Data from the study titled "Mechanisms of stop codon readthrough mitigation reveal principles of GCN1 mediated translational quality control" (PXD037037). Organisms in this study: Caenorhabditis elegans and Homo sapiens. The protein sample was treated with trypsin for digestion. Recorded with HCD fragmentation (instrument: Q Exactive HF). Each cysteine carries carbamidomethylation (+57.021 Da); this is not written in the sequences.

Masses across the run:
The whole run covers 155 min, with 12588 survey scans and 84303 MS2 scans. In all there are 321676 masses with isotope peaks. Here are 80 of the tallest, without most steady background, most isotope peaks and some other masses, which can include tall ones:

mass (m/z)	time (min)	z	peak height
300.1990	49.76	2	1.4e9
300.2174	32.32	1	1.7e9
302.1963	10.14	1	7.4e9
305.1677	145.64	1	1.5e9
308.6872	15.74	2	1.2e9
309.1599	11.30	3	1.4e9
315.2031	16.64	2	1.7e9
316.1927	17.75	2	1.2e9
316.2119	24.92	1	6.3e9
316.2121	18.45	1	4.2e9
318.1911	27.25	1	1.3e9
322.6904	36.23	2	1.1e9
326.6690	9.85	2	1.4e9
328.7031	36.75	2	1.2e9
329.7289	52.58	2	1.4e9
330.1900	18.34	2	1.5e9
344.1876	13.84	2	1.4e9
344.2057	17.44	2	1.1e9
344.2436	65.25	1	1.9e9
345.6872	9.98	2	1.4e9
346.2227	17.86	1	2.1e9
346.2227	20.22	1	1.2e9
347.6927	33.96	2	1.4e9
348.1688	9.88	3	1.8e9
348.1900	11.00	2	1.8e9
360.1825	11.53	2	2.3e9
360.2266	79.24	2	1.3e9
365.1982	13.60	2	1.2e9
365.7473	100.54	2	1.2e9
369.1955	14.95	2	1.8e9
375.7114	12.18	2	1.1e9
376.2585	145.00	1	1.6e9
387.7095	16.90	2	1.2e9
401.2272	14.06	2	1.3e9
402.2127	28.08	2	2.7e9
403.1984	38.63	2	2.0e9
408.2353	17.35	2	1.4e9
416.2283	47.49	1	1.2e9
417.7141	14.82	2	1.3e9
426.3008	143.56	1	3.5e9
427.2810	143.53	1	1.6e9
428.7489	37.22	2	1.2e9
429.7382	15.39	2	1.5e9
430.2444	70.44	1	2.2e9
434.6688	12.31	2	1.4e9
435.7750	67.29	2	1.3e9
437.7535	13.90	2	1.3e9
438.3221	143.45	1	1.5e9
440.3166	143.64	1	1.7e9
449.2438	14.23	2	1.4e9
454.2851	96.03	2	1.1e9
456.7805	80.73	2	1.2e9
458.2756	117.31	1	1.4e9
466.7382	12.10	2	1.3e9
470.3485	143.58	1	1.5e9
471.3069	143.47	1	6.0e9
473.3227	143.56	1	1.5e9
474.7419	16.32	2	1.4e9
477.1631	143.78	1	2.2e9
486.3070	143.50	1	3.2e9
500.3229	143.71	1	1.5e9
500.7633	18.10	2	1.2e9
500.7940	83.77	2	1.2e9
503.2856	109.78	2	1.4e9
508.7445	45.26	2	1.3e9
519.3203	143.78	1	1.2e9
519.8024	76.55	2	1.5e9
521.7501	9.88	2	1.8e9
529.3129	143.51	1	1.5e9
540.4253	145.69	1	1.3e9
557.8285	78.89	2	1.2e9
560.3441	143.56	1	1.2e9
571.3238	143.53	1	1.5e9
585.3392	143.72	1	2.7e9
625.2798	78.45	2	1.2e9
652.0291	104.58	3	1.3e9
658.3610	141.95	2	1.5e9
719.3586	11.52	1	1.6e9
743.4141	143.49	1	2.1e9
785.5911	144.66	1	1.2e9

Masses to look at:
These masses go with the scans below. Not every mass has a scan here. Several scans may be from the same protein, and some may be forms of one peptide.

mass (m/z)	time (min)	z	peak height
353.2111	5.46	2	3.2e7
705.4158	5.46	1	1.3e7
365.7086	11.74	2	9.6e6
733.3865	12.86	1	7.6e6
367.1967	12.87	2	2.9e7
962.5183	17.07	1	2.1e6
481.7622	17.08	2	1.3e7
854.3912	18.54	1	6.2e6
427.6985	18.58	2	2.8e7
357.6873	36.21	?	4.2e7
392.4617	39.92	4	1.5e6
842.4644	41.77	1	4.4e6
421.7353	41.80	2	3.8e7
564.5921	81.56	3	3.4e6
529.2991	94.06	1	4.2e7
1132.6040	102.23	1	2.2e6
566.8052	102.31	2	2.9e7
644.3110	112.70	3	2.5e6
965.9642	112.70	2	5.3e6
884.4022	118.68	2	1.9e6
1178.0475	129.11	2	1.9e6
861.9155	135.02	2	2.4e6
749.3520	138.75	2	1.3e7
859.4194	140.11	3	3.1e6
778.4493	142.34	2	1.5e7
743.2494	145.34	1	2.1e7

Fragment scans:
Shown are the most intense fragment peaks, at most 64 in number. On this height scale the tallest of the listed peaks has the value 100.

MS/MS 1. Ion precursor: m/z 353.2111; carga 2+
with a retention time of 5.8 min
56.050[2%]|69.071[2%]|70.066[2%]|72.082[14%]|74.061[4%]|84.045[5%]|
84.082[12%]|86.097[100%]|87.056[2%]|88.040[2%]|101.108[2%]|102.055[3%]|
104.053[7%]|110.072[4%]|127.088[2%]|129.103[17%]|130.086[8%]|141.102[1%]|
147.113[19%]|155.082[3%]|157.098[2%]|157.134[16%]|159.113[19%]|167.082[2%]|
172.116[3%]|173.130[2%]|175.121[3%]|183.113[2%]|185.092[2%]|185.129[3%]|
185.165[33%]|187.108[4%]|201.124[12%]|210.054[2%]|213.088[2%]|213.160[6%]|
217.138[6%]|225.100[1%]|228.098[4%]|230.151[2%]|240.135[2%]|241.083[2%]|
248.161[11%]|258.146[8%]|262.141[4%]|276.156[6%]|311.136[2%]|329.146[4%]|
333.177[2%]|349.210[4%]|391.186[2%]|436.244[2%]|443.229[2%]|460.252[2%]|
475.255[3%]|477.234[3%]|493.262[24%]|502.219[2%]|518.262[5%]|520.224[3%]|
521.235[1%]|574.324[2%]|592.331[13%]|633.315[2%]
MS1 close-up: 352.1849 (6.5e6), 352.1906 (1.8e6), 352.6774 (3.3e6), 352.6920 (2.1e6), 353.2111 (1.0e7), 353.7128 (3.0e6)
Assignments:
147.11,y1
248.16,y2
349.21,y3
436.24,y4
493.26,y5
592.33,y6
213.16,b2
129.10,y1-H2O
130.09,y1-NH3
230.15,y2-H2O
475.26,y5-H2O
574.32,y6-H2O
185.17,a2
157.10,int VG
72.08,V immonium
74.06,T immonium
84.08,K-NH3 immonium
86.10,L/I immonium
101.11,K immonium
Best hit: IVGSTTK (98%)
From: Probable glycerol-3-phosphate dehydrogenase 2 (gpdh-2, P34517)

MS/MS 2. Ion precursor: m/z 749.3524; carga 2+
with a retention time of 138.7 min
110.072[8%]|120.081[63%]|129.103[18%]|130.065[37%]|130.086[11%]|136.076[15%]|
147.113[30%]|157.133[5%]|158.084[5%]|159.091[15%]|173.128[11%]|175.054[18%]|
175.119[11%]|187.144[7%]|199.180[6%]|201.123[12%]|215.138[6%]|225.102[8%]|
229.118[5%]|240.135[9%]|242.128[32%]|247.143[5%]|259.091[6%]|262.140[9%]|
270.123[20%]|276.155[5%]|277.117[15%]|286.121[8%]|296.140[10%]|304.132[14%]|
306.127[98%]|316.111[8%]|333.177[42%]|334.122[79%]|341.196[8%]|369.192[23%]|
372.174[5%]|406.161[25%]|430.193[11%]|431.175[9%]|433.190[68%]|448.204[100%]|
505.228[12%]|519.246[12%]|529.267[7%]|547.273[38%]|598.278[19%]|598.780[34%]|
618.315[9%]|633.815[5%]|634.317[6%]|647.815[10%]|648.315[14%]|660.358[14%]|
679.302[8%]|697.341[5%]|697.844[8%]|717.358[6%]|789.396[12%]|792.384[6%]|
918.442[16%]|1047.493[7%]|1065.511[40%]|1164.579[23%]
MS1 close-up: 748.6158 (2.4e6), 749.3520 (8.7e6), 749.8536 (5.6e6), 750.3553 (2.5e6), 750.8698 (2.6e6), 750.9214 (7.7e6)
Assignments:
147.11,y1
276.16,y2
333.18,y3
448.20,y4
547.27,y5
660.36,y6
789.40,y7
918.44,y8
1065.51,y9
1164.58,y10
334.12,b2
433.19,b3
129.10,y1-H2O
130.09,y1-NH3
430.19,y4-H2O
431.18,y4-NH3
529.27,y5-H2O
1047.49,y9-H2O
270.12,b2-CH4SO
316.11,b2-H2O
369.19,b3-CH4SO
306.13,a2
247.14,int VF
259.09,int EE
277.12,int FE
372.17,int EEI
406.16,int FEE
505.23,int VFEE
519.25,int FEEI
120.08,F immonium
159.09,W immonium
Best hit: M(ox)WVFEEIVN(deam)GEK (85%); else MW(ox)VFEEIVN(deam)GEK (15%)
From: Probable glycerol-3-phosphate dehydrogenase 2 (gpdh-2, P34517)

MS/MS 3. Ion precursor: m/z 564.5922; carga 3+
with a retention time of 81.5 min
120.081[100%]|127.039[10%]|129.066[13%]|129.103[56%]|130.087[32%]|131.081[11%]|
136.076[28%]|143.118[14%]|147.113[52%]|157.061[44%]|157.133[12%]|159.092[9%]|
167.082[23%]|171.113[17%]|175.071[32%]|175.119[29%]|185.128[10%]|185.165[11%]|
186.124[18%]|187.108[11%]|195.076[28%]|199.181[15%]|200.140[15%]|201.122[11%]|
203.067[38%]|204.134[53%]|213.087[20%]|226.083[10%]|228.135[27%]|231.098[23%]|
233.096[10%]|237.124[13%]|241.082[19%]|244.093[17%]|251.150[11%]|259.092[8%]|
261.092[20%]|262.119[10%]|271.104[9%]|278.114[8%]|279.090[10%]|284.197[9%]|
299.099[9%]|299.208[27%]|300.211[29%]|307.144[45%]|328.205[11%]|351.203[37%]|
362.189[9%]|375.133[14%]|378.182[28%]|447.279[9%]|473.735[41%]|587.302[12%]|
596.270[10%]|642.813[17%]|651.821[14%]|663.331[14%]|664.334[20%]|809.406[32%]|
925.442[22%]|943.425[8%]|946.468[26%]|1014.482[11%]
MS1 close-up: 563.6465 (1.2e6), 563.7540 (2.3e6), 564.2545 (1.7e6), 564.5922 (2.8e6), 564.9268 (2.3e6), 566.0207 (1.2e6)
Assignments:
147.11,y1
204.13,y2
351.20,y3
809.41,y7
946.47,y8
473.74,y8++
587.30,y10++
651.82,y11++
259.09,b2
129.10,y1-H2O
130.09,y1-NH3
186.12,y2-H2O
187.11,y2-NH3
642.81,y11-H2O++
241.08,b2-H2O
231.10,a2
375.13,int MEN
120.08,F immonium
Best hit: EEMENIHSEEIFGK (99%)
From: ELKS/RAB6-interacting/CAST family member 2 (CELE_F20C5.6, G5EFF2)

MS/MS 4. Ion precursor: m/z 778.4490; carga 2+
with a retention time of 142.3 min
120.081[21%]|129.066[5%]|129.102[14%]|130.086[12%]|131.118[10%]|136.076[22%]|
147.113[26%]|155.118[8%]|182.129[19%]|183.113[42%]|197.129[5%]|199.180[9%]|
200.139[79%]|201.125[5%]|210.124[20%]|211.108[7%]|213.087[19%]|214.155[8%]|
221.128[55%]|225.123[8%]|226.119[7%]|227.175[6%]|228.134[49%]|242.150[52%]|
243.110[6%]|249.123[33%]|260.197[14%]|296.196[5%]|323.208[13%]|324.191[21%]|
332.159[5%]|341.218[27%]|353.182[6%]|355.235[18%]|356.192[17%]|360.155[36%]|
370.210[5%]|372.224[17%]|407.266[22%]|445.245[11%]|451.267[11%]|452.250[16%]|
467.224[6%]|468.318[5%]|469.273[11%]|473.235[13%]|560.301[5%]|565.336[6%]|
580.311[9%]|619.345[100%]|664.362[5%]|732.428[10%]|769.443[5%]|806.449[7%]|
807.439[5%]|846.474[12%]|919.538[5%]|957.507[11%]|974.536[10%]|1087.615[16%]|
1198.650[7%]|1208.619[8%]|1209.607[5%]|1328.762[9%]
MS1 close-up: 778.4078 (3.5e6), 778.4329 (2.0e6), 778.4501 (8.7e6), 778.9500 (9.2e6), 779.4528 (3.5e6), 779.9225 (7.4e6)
Assignments:
147.11,y1
260.20,y2
407.27,y3
619.35,y5
732.43,y6
846.47,y7
974.54,y8
1087.62,y9
1328.76,y11
228.13,b2
341.22,b3
469.27,b4
129.10,y1-H2O
130.09,y1-NH3
957.51,y8-NH3
1198.65,y10-NH3
210.12,b2-H2O
211.11,b2-NH3
323.21,b3-H2O
324.19,b3-NH3
451.27,b4-H2O
452.25,b4-NH3
565.34,b5-NH3
806.45,b7-H2O
807.44,b7-NH3
919.54,b8-H2O
200.14,a2
769.44,parent-H2O++
213.09,int PD
214.16,int LQ-CO
242.15,int LQ
243.11,int QN
355.24,int LQL
356.19,int LQN
360.16,int PDF
370.21,int QLQ
120.08,F immonium
Best hit: QVLQLQNIPDFLK (99%)
From: Peptidase metallopeptidase domain-containing protein (zmp-4, Q23227)

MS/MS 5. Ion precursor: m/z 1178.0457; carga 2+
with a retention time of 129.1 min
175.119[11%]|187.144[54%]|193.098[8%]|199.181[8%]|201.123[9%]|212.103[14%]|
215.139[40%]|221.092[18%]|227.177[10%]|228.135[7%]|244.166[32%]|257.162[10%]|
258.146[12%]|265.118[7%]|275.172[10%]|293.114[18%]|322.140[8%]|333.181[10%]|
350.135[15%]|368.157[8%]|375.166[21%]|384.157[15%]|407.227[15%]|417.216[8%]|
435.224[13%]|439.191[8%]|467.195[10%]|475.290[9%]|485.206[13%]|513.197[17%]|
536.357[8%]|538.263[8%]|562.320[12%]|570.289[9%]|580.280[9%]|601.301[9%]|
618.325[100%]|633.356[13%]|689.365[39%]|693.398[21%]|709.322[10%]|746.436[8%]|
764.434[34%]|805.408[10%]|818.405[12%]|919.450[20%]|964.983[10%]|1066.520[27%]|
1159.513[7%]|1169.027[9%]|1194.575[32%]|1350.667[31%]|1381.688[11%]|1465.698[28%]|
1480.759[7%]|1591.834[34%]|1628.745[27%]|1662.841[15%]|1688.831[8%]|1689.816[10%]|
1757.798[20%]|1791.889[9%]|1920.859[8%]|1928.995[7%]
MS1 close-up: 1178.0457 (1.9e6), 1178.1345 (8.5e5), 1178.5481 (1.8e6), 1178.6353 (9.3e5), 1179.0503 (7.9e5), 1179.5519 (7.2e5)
Assignments:
244.17,y2
407.23,y3
618.33,y5
689.37,y6
818.41,y7
919.45,y8
1066.52,y9
1194.58,y10
1350.67,y12
1465.70,y13
1628.75,y14
1757.80,y15
1920.86,y16
215.14,b2
435.22,b4
601.30,y5-NH3
417.22,b4-H2O
580.28,b5-H2O
709.32,b6-H2O
187.14,a2
1169.03,parent-H2O++
193.10,int YG-CO
212.10,int PN
221.09,int YG
228.14,int VQ
265.12,int YE-CO
293.11,int YE
350.14,int GYE
375.17,int PNY
384.16,int YGY
513.20,int YGYE
Best hit: TIYGYEYDGVQFTEAPNYPK (99%)
From: Peptidase metallopeptidase domain-containing protein (zmp-4, Q23227)

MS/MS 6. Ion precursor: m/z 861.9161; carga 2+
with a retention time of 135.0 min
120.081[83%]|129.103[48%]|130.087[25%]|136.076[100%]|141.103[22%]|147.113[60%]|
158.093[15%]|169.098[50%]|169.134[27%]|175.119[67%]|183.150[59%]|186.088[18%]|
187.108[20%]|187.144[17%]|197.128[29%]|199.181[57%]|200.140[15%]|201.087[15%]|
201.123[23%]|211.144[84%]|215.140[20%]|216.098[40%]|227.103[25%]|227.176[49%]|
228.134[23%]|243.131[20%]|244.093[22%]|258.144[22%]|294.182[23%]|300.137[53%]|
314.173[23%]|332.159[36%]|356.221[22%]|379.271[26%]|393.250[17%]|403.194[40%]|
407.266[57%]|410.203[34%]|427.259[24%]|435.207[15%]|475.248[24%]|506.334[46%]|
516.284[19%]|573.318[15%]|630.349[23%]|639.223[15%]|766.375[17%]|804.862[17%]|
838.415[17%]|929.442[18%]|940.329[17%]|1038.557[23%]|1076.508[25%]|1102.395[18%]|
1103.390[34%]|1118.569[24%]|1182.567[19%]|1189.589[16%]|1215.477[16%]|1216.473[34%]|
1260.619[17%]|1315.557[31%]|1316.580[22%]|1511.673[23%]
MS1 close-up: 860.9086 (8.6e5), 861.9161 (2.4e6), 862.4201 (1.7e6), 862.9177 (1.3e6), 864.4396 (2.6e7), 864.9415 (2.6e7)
Assignments:
147.11,y1
475.25,y4
766.38,y6
929.44,y7
1076.51,y8
1189.59,y9
1260.62,y10
300.14,b3
129.10,y1-H2O
130.09,y1-NH3
258.14,y2-NH3
332.16,int PAY
516.28,int PAYAL
120.08,F immonium
136.08,Y immonium
Best hit: MPAYALFYYQEAQK (99%)
From: Cell division cycle protein 23 homolog (mat-3, Q19294)
Likely co-fragmented peptide: IIEAIYEM(ox)LGPEVTK (2+, m/z 861.46): b2 227.18, b3 356.22, b4 427.26, y6 630.35, y10 1182.57

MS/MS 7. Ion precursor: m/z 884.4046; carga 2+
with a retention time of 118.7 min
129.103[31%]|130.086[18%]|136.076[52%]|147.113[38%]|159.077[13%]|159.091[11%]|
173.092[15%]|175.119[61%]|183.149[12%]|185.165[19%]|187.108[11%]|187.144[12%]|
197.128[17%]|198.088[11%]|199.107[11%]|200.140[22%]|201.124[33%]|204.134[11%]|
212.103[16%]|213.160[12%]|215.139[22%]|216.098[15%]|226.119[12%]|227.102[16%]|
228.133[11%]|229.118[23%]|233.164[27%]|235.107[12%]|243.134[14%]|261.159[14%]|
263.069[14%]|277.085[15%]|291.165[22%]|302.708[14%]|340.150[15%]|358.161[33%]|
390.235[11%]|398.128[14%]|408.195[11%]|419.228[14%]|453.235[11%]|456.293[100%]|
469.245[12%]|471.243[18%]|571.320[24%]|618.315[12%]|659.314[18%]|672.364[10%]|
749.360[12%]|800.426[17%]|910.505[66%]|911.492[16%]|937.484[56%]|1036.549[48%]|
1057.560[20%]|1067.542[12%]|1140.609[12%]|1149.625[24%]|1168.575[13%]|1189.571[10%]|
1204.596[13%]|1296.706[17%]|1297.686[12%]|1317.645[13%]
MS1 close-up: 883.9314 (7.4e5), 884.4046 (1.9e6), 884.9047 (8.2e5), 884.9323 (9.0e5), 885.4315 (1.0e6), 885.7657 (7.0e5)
Assignments:
175.12,y1
456.29,y4
571.32,y5
910.51,y8
1057.56,y9
1204.60,y10
173.09,b2
1140.61,y10-CH4SO
340.15,int ELD-H2O
358.16,int ELD
Best hit: TAM(ox)DEM(ox)FPELDPAIR (99%)
From: Dynein regulatory complex subunit 4 (CELE_Y18D10A.11, Q9XW20)

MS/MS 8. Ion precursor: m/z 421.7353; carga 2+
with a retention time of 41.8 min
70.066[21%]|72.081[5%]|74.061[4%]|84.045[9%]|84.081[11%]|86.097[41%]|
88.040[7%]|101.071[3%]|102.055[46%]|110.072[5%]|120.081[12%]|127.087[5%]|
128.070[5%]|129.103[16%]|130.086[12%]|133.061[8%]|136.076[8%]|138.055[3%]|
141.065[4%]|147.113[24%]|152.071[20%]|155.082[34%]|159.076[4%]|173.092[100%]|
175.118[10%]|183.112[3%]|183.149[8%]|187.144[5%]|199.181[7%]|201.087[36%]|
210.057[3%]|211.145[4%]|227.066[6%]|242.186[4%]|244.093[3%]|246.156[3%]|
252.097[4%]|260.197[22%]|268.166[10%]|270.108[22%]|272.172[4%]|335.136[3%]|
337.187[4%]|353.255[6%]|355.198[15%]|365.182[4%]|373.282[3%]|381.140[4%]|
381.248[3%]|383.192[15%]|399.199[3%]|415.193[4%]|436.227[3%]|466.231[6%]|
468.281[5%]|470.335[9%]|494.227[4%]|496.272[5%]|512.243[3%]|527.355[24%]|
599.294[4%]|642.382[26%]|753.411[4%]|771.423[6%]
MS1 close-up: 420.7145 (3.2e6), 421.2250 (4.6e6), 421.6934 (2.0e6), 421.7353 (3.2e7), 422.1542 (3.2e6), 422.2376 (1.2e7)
Assignments:
147.11,y1
260.20,y2
373.28,y3
470.34,y4
527.36,y5
642.38,y6
771.42,y7
201.09,b2
129.10,y1-H2O
130.09,y1-NH3
242.19,y2-H2O
753.41,y7-H2O
173.09,a2
127.09,int GP-CO
155.08,int GP
183.15,int PL-CO
211.15,int PL
268.17,int GPL
270.11,int DGP
381.25,int GPLL
383.19,int DGPL
70.07,P immonium
84.05,E-H2O immonium
84.08,K-NH3 immonium
86.10,L/I immonium
88.04,D immonium
102.06,E immonium
Best hit: AEDGPLLK (99%)
From: Probable glycerol-3-phosphate dehydrogenase 2 (gpdh-2, P34517)

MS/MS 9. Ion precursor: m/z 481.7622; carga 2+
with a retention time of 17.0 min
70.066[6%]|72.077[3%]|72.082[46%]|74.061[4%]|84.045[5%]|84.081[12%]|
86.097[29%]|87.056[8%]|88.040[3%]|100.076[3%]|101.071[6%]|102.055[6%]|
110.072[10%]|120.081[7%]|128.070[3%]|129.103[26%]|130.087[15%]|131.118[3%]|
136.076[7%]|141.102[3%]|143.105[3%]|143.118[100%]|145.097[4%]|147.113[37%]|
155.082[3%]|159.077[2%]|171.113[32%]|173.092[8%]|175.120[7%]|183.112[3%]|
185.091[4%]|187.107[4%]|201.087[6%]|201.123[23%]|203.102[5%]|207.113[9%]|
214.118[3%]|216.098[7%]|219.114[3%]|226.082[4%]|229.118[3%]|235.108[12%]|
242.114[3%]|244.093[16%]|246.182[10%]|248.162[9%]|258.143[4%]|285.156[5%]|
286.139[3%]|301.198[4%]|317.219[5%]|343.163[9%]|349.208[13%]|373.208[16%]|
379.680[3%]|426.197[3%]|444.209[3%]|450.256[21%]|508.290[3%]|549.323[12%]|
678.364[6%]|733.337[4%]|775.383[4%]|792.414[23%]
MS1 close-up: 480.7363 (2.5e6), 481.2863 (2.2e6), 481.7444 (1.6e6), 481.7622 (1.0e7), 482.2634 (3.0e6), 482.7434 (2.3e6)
Assignments:
147.11,y1
248.16,y2
349.21,y3
450.26,y4
549.32,y5
678.36,y6
792.41,y7
171.11,b2
285.16,b3
129.10,y1-H2O
130.09,y1-NH3
775.38,y7-NH3
143.12,a2
183.11,int VT-H2O
185.09,int TT-H2O
201.12,int VT
203.10,int TT
214.12,int VN
216.10,int NE-CO
226.08,int NE-H2O
229.12,int EV
244.09,int NE
343.16,int VNE
444.21,int NEVT
72.08,V immonium
74.06,T immonium
84.05,E-H2O immonium
84.08,K-NH3 immonium
87.06,N immonium
102.06,E immonium
Best hit: AVNEVTTTK (99%)
From: Protein SUP-1 (sup-1, Q9XWU2)

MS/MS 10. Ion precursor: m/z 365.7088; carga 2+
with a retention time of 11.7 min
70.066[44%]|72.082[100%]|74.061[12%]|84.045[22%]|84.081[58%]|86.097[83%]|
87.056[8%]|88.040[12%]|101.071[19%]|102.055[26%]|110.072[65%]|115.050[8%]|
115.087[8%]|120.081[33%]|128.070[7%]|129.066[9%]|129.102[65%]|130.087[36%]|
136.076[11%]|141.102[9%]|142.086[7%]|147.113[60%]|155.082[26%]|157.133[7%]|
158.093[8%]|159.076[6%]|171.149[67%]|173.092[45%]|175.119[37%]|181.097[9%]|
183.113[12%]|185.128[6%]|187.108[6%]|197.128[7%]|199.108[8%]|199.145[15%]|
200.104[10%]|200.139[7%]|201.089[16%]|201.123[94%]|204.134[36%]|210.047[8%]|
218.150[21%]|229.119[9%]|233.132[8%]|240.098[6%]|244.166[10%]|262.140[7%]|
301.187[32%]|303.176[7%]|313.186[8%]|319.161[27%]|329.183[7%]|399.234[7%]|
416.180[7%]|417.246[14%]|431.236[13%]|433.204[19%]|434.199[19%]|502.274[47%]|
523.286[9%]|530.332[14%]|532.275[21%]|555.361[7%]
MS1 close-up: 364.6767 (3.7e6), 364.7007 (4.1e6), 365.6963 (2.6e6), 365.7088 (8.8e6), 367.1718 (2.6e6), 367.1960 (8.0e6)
Assignments:
147.11,y1
218.15,y2
417.25,y4
530.33,y5
201.09,b2
129.10,y1-H2O
130.09,y1-NH3
200.14,y2-H2O
201.12,y2-NH3
329.18,y3-NH3
399.23,y4-H2O
173.09,a2
313.19,int LAQ
84.05,E-H2O immonium
84.08,K-NH3 immonium
86.10,L/I immonium
101.07,Q immonium
102.06,E immonium
Best hit: AELAQAK (65%); else something unlisted (35%)
From: ELKS/RAB6-interacting/CAST family member 2 (CELE_F20C5.6, G5EFF2), if the peptide is right

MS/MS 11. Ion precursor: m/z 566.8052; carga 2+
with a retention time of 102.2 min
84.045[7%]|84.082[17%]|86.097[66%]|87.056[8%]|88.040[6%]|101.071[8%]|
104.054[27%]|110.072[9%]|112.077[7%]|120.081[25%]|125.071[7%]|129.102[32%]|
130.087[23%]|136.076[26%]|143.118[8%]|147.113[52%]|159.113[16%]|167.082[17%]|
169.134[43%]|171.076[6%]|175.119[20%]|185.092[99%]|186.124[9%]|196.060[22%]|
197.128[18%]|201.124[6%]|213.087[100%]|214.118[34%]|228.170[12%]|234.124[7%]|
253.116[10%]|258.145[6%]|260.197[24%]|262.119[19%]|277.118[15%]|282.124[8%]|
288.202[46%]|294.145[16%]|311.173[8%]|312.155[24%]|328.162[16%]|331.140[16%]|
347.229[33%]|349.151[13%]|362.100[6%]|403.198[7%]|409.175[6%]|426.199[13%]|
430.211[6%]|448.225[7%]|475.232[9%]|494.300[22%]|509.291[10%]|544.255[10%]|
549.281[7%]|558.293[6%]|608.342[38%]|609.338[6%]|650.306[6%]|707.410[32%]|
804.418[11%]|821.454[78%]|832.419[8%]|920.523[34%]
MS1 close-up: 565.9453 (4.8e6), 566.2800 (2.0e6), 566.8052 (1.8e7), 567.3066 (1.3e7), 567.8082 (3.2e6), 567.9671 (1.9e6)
Assignments:
147.11,y1
260.20,y2
347.23,y3
494.30,y4
608.34,y5
707.41,y6
821.45,y7
920.52,y8
509.29,y9++
213.09,b2
312.16,b3
426.20,b4
129.10,y1-H2O
130.09,y1-NH3
294.15,b3-H2O
409.18,b4-NH3
88.04,a1
185.09,a2
558.29,parent-NH3++
169.13,int PV-CO
186.12,int VN-CO
197.13,int PV
201.12,int SI
214.12,int VN
234.12,int NF-CO
262.12,int NF
311.17,int PVN
328.16,int NVN
331.14,int NFS-H2O
349.15,int NFS
475.23,int NVNF
84.08,K-NH3 immonium
86.10,L/I immonium
87.06,N immonium
120.08,F immonium
Best hit: DPVNVNFSIK (99%)
From: Proliferating cell nuclear antigen (pcn-1, O02115)

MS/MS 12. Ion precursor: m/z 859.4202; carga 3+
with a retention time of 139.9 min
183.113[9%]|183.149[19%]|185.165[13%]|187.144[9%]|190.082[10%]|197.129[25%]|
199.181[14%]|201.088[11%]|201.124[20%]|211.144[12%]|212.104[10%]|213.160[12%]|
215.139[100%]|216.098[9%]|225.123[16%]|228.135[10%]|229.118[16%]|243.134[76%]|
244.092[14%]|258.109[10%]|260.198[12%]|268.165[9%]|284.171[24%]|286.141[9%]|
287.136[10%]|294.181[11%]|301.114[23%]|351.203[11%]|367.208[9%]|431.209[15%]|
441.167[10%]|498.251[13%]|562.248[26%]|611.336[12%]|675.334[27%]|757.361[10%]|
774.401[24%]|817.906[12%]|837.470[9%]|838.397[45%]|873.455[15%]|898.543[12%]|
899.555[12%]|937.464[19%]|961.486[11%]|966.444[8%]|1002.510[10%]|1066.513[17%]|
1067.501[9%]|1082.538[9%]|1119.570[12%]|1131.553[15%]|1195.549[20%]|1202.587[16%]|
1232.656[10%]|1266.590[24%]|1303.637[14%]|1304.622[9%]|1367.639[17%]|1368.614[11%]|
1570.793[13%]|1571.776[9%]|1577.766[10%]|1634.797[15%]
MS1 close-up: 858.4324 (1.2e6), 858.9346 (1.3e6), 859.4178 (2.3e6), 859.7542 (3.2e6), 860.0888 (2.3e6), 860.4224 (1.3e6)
Assignments:
284.17,y2
431.21,y3
562.25,y4
675.33,y5
838.40,y6
937.46,y7
1066.51,y8
1195.55,y9
1266.59,y10
1367.64,y11
1577.77,y13
1634.80,y14
817.91,y14++
243.13,b2
367.21,y3-CH4SO
498.25,y4-CH4SO
611.34,y5-CH4SO
774.40,y6-CH4SO
1002.51,y8-CH4SO
1131.55,y9-CH4SO
1202.59,y10-CH4SO
1303.64,y11-CH4SO
1570.79,y14-CH4SO
225.12,b2-H2O
215.14,a2
183.15,int PL-CO
201.09,int AE
201.12,int LN(deam)-CO
211.14,int PL
216.10,int QS
229.12,int LN(deam)
268.17,int GPL
286.14,int LN(deam)G
287.14,int QSA
301.11,int N(deam)GQ
Best hit: ELLN(deam)GQSAQGPLTAEEVYLMM(ox)HK (85%); else something unlisted (15%)
From: Probable glycerol-3-phosphate dehydrogenase 2 (gpdh-2, P34517)

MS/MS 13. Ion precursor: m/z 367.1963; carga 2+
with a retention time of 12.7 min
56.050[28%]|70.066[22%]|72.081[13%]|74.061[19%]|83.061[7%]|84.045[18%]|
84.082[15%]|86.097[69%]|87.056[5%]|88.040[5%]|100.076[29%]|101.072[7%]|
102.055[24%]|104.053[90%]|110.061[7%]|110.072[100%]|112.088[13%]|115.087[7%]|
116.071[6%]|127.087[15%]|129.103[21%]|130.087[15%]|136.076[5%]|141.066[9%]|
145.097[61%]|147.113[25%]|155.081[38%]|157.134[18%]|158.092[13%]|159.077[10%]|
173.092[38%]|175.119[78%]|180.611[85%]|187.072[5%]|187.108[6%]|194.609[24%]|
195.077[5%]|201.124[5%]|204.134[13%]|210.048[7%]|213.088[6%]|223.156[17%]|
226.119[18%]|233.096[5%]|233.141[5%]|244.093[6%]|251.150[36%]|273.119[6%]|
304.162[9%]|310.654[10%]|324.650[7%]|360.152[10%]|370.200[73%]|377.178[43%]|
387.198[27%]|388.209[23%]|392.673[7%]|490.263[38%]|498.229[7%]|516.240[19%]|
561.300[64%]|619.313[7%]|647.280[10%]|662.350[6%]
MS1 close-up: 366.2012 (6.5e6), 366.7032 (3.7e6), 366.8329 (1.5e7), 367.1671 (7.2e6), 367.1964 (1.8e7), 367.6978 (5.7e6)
Assignments:
175.12,y1
377.18,y3
490.26,y4
561.30,y5
662.35,y6
173.09,b2
158.09,y1-NH3
273.12,y2-NH3
360.15,y3-NH3
155.08,b2-H2O
226.12,b3-H2O
145.10,a2
74.06,T immonium
86.10,L/I immonium
88.04,D immonium
112.09,R-NH3 immonium
Best hit: ATALSDR (98%)
From: Proliferating cell nuclear antigen (pcn-1, O02115) (or a close relative)

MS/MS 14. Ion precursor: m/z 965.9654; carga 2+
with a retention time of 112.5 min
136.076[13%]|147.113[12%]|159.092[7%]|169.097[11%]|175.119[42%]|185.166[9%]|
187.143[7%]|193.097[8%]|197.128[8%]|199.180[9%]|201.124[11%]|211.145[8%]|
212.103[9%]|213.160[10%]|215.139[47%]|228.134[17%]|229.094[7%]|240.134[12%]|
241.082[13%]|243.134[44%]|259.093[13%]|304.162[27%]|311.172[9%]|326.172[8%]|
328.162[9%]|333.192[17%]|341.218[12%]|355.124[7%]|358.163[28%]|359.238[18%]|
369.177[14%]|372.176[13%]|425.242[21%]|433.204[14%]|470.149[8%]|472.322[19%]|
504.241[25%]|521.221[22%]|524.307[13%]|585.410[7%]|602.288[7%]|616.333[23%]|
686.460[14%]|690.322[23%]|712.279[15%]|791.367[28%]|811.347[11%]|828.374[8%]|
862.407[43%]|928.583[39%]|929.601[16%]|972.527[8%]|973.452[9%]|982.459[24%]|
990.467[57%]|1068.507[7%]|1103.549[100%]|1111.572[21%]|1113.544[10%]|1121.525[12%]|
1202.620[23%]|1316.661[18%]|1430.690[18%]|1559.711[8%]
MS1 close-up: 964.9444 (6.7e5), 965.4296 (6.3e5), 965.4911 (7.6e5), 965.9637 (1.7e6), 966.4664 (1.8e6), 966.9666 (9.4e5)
Assignments:
175.12,y1
304.16,y2
433.20,y3
504.24,y4
690.32,y5
791.37,y6
862.41,y7
990.47,y8
1103.55,y9
1202.62,y10
1316.66,y11
243.13,b2
372.18,b3
828.37,b7
712.28,b6-NH3
811.35,b7-NH3
215.14,a2
185.17,int VL-CO
213.16,int VL
229.09,int NN
241.08,int EE-H2O
259.09,int EE
328.16,int NNV
341.22,int VLQ
159.09,W immonium
Best hit: LEEENNVLQATWAEER (99%)
From: Dynein regulatory complex subunit 4 (CELE_Y18D10A.11, Q9XW20)

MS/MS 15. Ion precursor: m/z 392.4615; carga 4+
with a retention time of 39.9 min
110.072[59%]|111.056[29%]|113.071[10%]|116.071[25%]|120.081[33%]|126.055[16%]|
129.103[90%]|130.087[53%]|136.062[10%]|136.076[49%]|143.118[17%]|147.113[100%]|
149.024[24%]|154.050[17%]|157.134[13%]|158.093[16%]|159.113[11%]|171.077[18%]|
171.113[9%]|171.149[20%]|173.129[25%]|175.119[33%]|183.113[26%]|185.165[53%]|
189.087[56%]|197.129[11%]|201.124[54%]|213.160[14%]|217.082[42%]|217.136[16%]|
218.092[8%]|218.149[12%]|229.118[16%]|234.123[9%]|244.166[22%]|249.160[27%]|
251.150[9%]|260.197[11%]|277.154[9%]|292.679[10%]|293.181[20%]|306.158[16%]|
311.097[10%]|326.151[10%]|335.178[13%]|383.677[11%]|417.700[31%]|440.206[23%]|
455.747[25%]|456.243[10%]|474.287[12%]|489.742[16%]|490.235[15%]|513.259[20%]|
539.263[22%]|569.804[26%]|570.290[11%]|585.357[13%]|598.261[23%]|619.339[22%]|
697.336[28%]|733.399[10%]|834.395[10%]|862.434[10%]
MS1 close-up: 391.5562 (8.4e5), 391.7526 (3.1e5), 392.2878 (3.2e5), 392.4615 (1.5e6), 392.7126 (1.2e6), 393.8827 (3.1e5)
Assignments:
147.11,y1
260.20,y2
455.75,y7++
513.26,y8++
569.80,y9++
619.34,y10++
456.24,y11+++
201.12,b2
129.10,y1-H2O
130.09,y1-NH3
183.11,b2-H2O
173.13,a2
110.07,H immonium
Best hit: LSEVIN(deam)NRHENIK (55%); else LSEVINN(deam)RHENIK (25%); else LSEVINNRHEN(deam)IK (20%)
From: Probable glycerol-3-phosphate dehydrogenase 2 (gpdh-2, P34517)

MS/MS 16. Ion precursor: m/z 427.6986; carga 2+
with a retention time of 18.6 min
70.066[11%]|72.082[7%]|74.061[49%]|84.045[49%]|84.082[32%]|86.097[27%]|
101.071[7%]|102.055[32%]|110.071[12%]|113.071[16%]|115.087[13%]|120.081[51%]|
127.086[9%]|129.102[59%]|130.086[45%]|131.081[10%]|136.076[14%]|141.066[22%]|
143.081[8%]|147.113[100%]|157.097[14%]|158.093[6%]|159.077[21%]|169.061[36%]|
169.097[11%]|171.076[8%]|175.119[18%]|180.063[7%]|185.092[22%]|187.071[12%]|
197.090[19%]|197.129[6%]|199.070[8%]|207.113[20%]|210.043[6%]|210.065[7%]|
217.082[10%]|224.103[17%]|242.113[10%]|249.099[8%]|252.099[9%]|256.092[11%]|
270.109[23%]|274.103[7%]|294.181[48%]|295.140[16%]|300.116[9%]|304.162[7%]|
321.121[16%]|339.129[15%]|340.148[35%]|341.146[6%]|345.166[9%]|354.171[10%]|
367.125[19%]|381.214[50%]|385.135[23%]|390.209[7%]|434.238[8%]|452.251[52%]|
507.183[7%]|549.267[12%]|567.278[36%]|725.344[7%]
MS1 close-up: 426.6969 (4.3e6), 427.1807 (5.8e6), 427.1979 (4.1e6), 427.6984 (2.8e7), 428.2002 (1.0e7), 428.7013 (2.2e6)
Assignments:
147.11,y1
294.18,y2
381.21,y3
452.25,y4
567.28,y5
725.34,y7
187.07,b2
129.10,y1-H2O
130.09,y1-NH3
434.24,y4-H2O
549.27,y5-H2O
354.17,y7-H2O++
169.06,b2-H2O
270.11,b3-H2O
385.14,b4-H2O
102.06,a1
159.08,a2
199.07,int TD-H2O
217.08,int TD
256.09,int GTD-H2O
274.10,int GTD
74.06,T immonium
84.05,E-H2O immonium
84.08,K-NH3 immonium
120.08,F immonium
Best hit: EGTDASFK (99%)
From: DUF4362 domain-containing protein (y62h9a.4, Q9XWT4)

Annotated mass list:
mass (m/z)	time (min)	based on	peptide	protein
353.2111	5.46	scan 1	IVGSTTK	gpdh-2
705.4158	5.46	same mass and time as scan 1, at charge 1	IVGSTTK	gpdh-2
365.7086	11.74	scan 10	AELAQAK (uncertain)	ELKS/RAB6-interacting/CAST family member 2 (G5EFF2), if the peptide is right
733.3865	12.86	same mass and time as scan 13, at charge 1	ATALSDR	pcn-1 (or a close relative)
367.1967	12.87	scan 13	ATALSDR	pcn-1 (or a close relative)
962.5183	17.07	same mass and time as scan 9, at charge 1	AVNEVTTTK	sup-1
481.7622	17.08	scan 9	AVNEVTTTK	sup-1
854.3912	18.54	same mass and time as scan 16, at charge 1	EGTDASFK	y62h9a.4
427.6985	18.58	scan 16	EGTDASFK	y62h9a.4
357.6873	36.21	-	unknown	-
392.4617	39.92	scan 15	LSEVIN(deam)NRHENIK (site uncertain)	gpdh-2
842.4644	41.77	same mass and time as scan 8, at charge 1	AEDGPLLK	gpdh-2
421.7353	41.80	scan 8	AEDGPLLK	gpdh-2
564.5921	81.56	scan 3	EEMENIHSEEIFGK	ELKS/RAB6-interacting/CAST family member 2 (G5EFF2)
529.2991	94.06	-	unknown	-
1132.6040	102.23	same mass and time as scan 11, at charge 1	DPVNVNFSIK	pcn-1
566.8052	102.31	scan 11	DPVNVNFSIK	pcn-1
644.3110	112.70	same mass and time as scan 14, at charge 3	LEEENNVLQATWAEER	Dynein regulatory complex subunit 4 (Q9XW20)
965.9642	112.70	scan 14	LEEENNVLQATWAEER	Dynein regulatory complex subunit 4 (Q9XW20)
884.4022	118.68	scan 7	TAM(ox)DEM(ox)FPELDPAIR	Dynein regulatory complex subunit 4 (Q9XW20)
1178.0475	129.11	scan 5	TIYGYEYDGVQFTEAPNYPK	zmp-4
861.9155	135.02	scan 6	MPAYALFYYQEAQK	mat-3
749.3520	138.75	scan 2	M(ox)WVFEEIVN(deam)GEK (site uncertain)	gpdh-2
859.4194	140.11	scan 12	ELLN(deam)GQSAQGPLTAEEVYLMM(ox)HK	gpdh-2
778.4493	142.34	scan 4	QVLQLQNIPDFLK	zmp-4
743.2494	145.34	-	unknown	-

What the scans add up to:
- Scans 1, 2, 8, 12 and 15: 5 peptides of Probable glycerol-3-phosphate dehydrogenase 2 (gpdh-2, P34517). These scans cover residues 53-59, 71-95, 215-222 and 333-355 of its 392 residues.
- Scans 4 and 5: 2 peptides of Peptidase metallopeptidase domain-containing protein (zmp-4, Q23227). These scans cover residues 352-371 and 458-470 of its 472 residues.
- Scans 7 and 14: 2 peptides of Dynein regulatory complex subunit 4 (CELE_Y18D10A.11, Q9XW20). These scans cover residues 146-161 and 202-216 of its 248 residues.
- Scans 11 and 13: 2 peptides of Proliferating cell nuclear antigen (pcn-1, O02115). These scans cover residues 202-211 and 219-225 of its 263 residues. 1 of the peptides could also come from a close relative.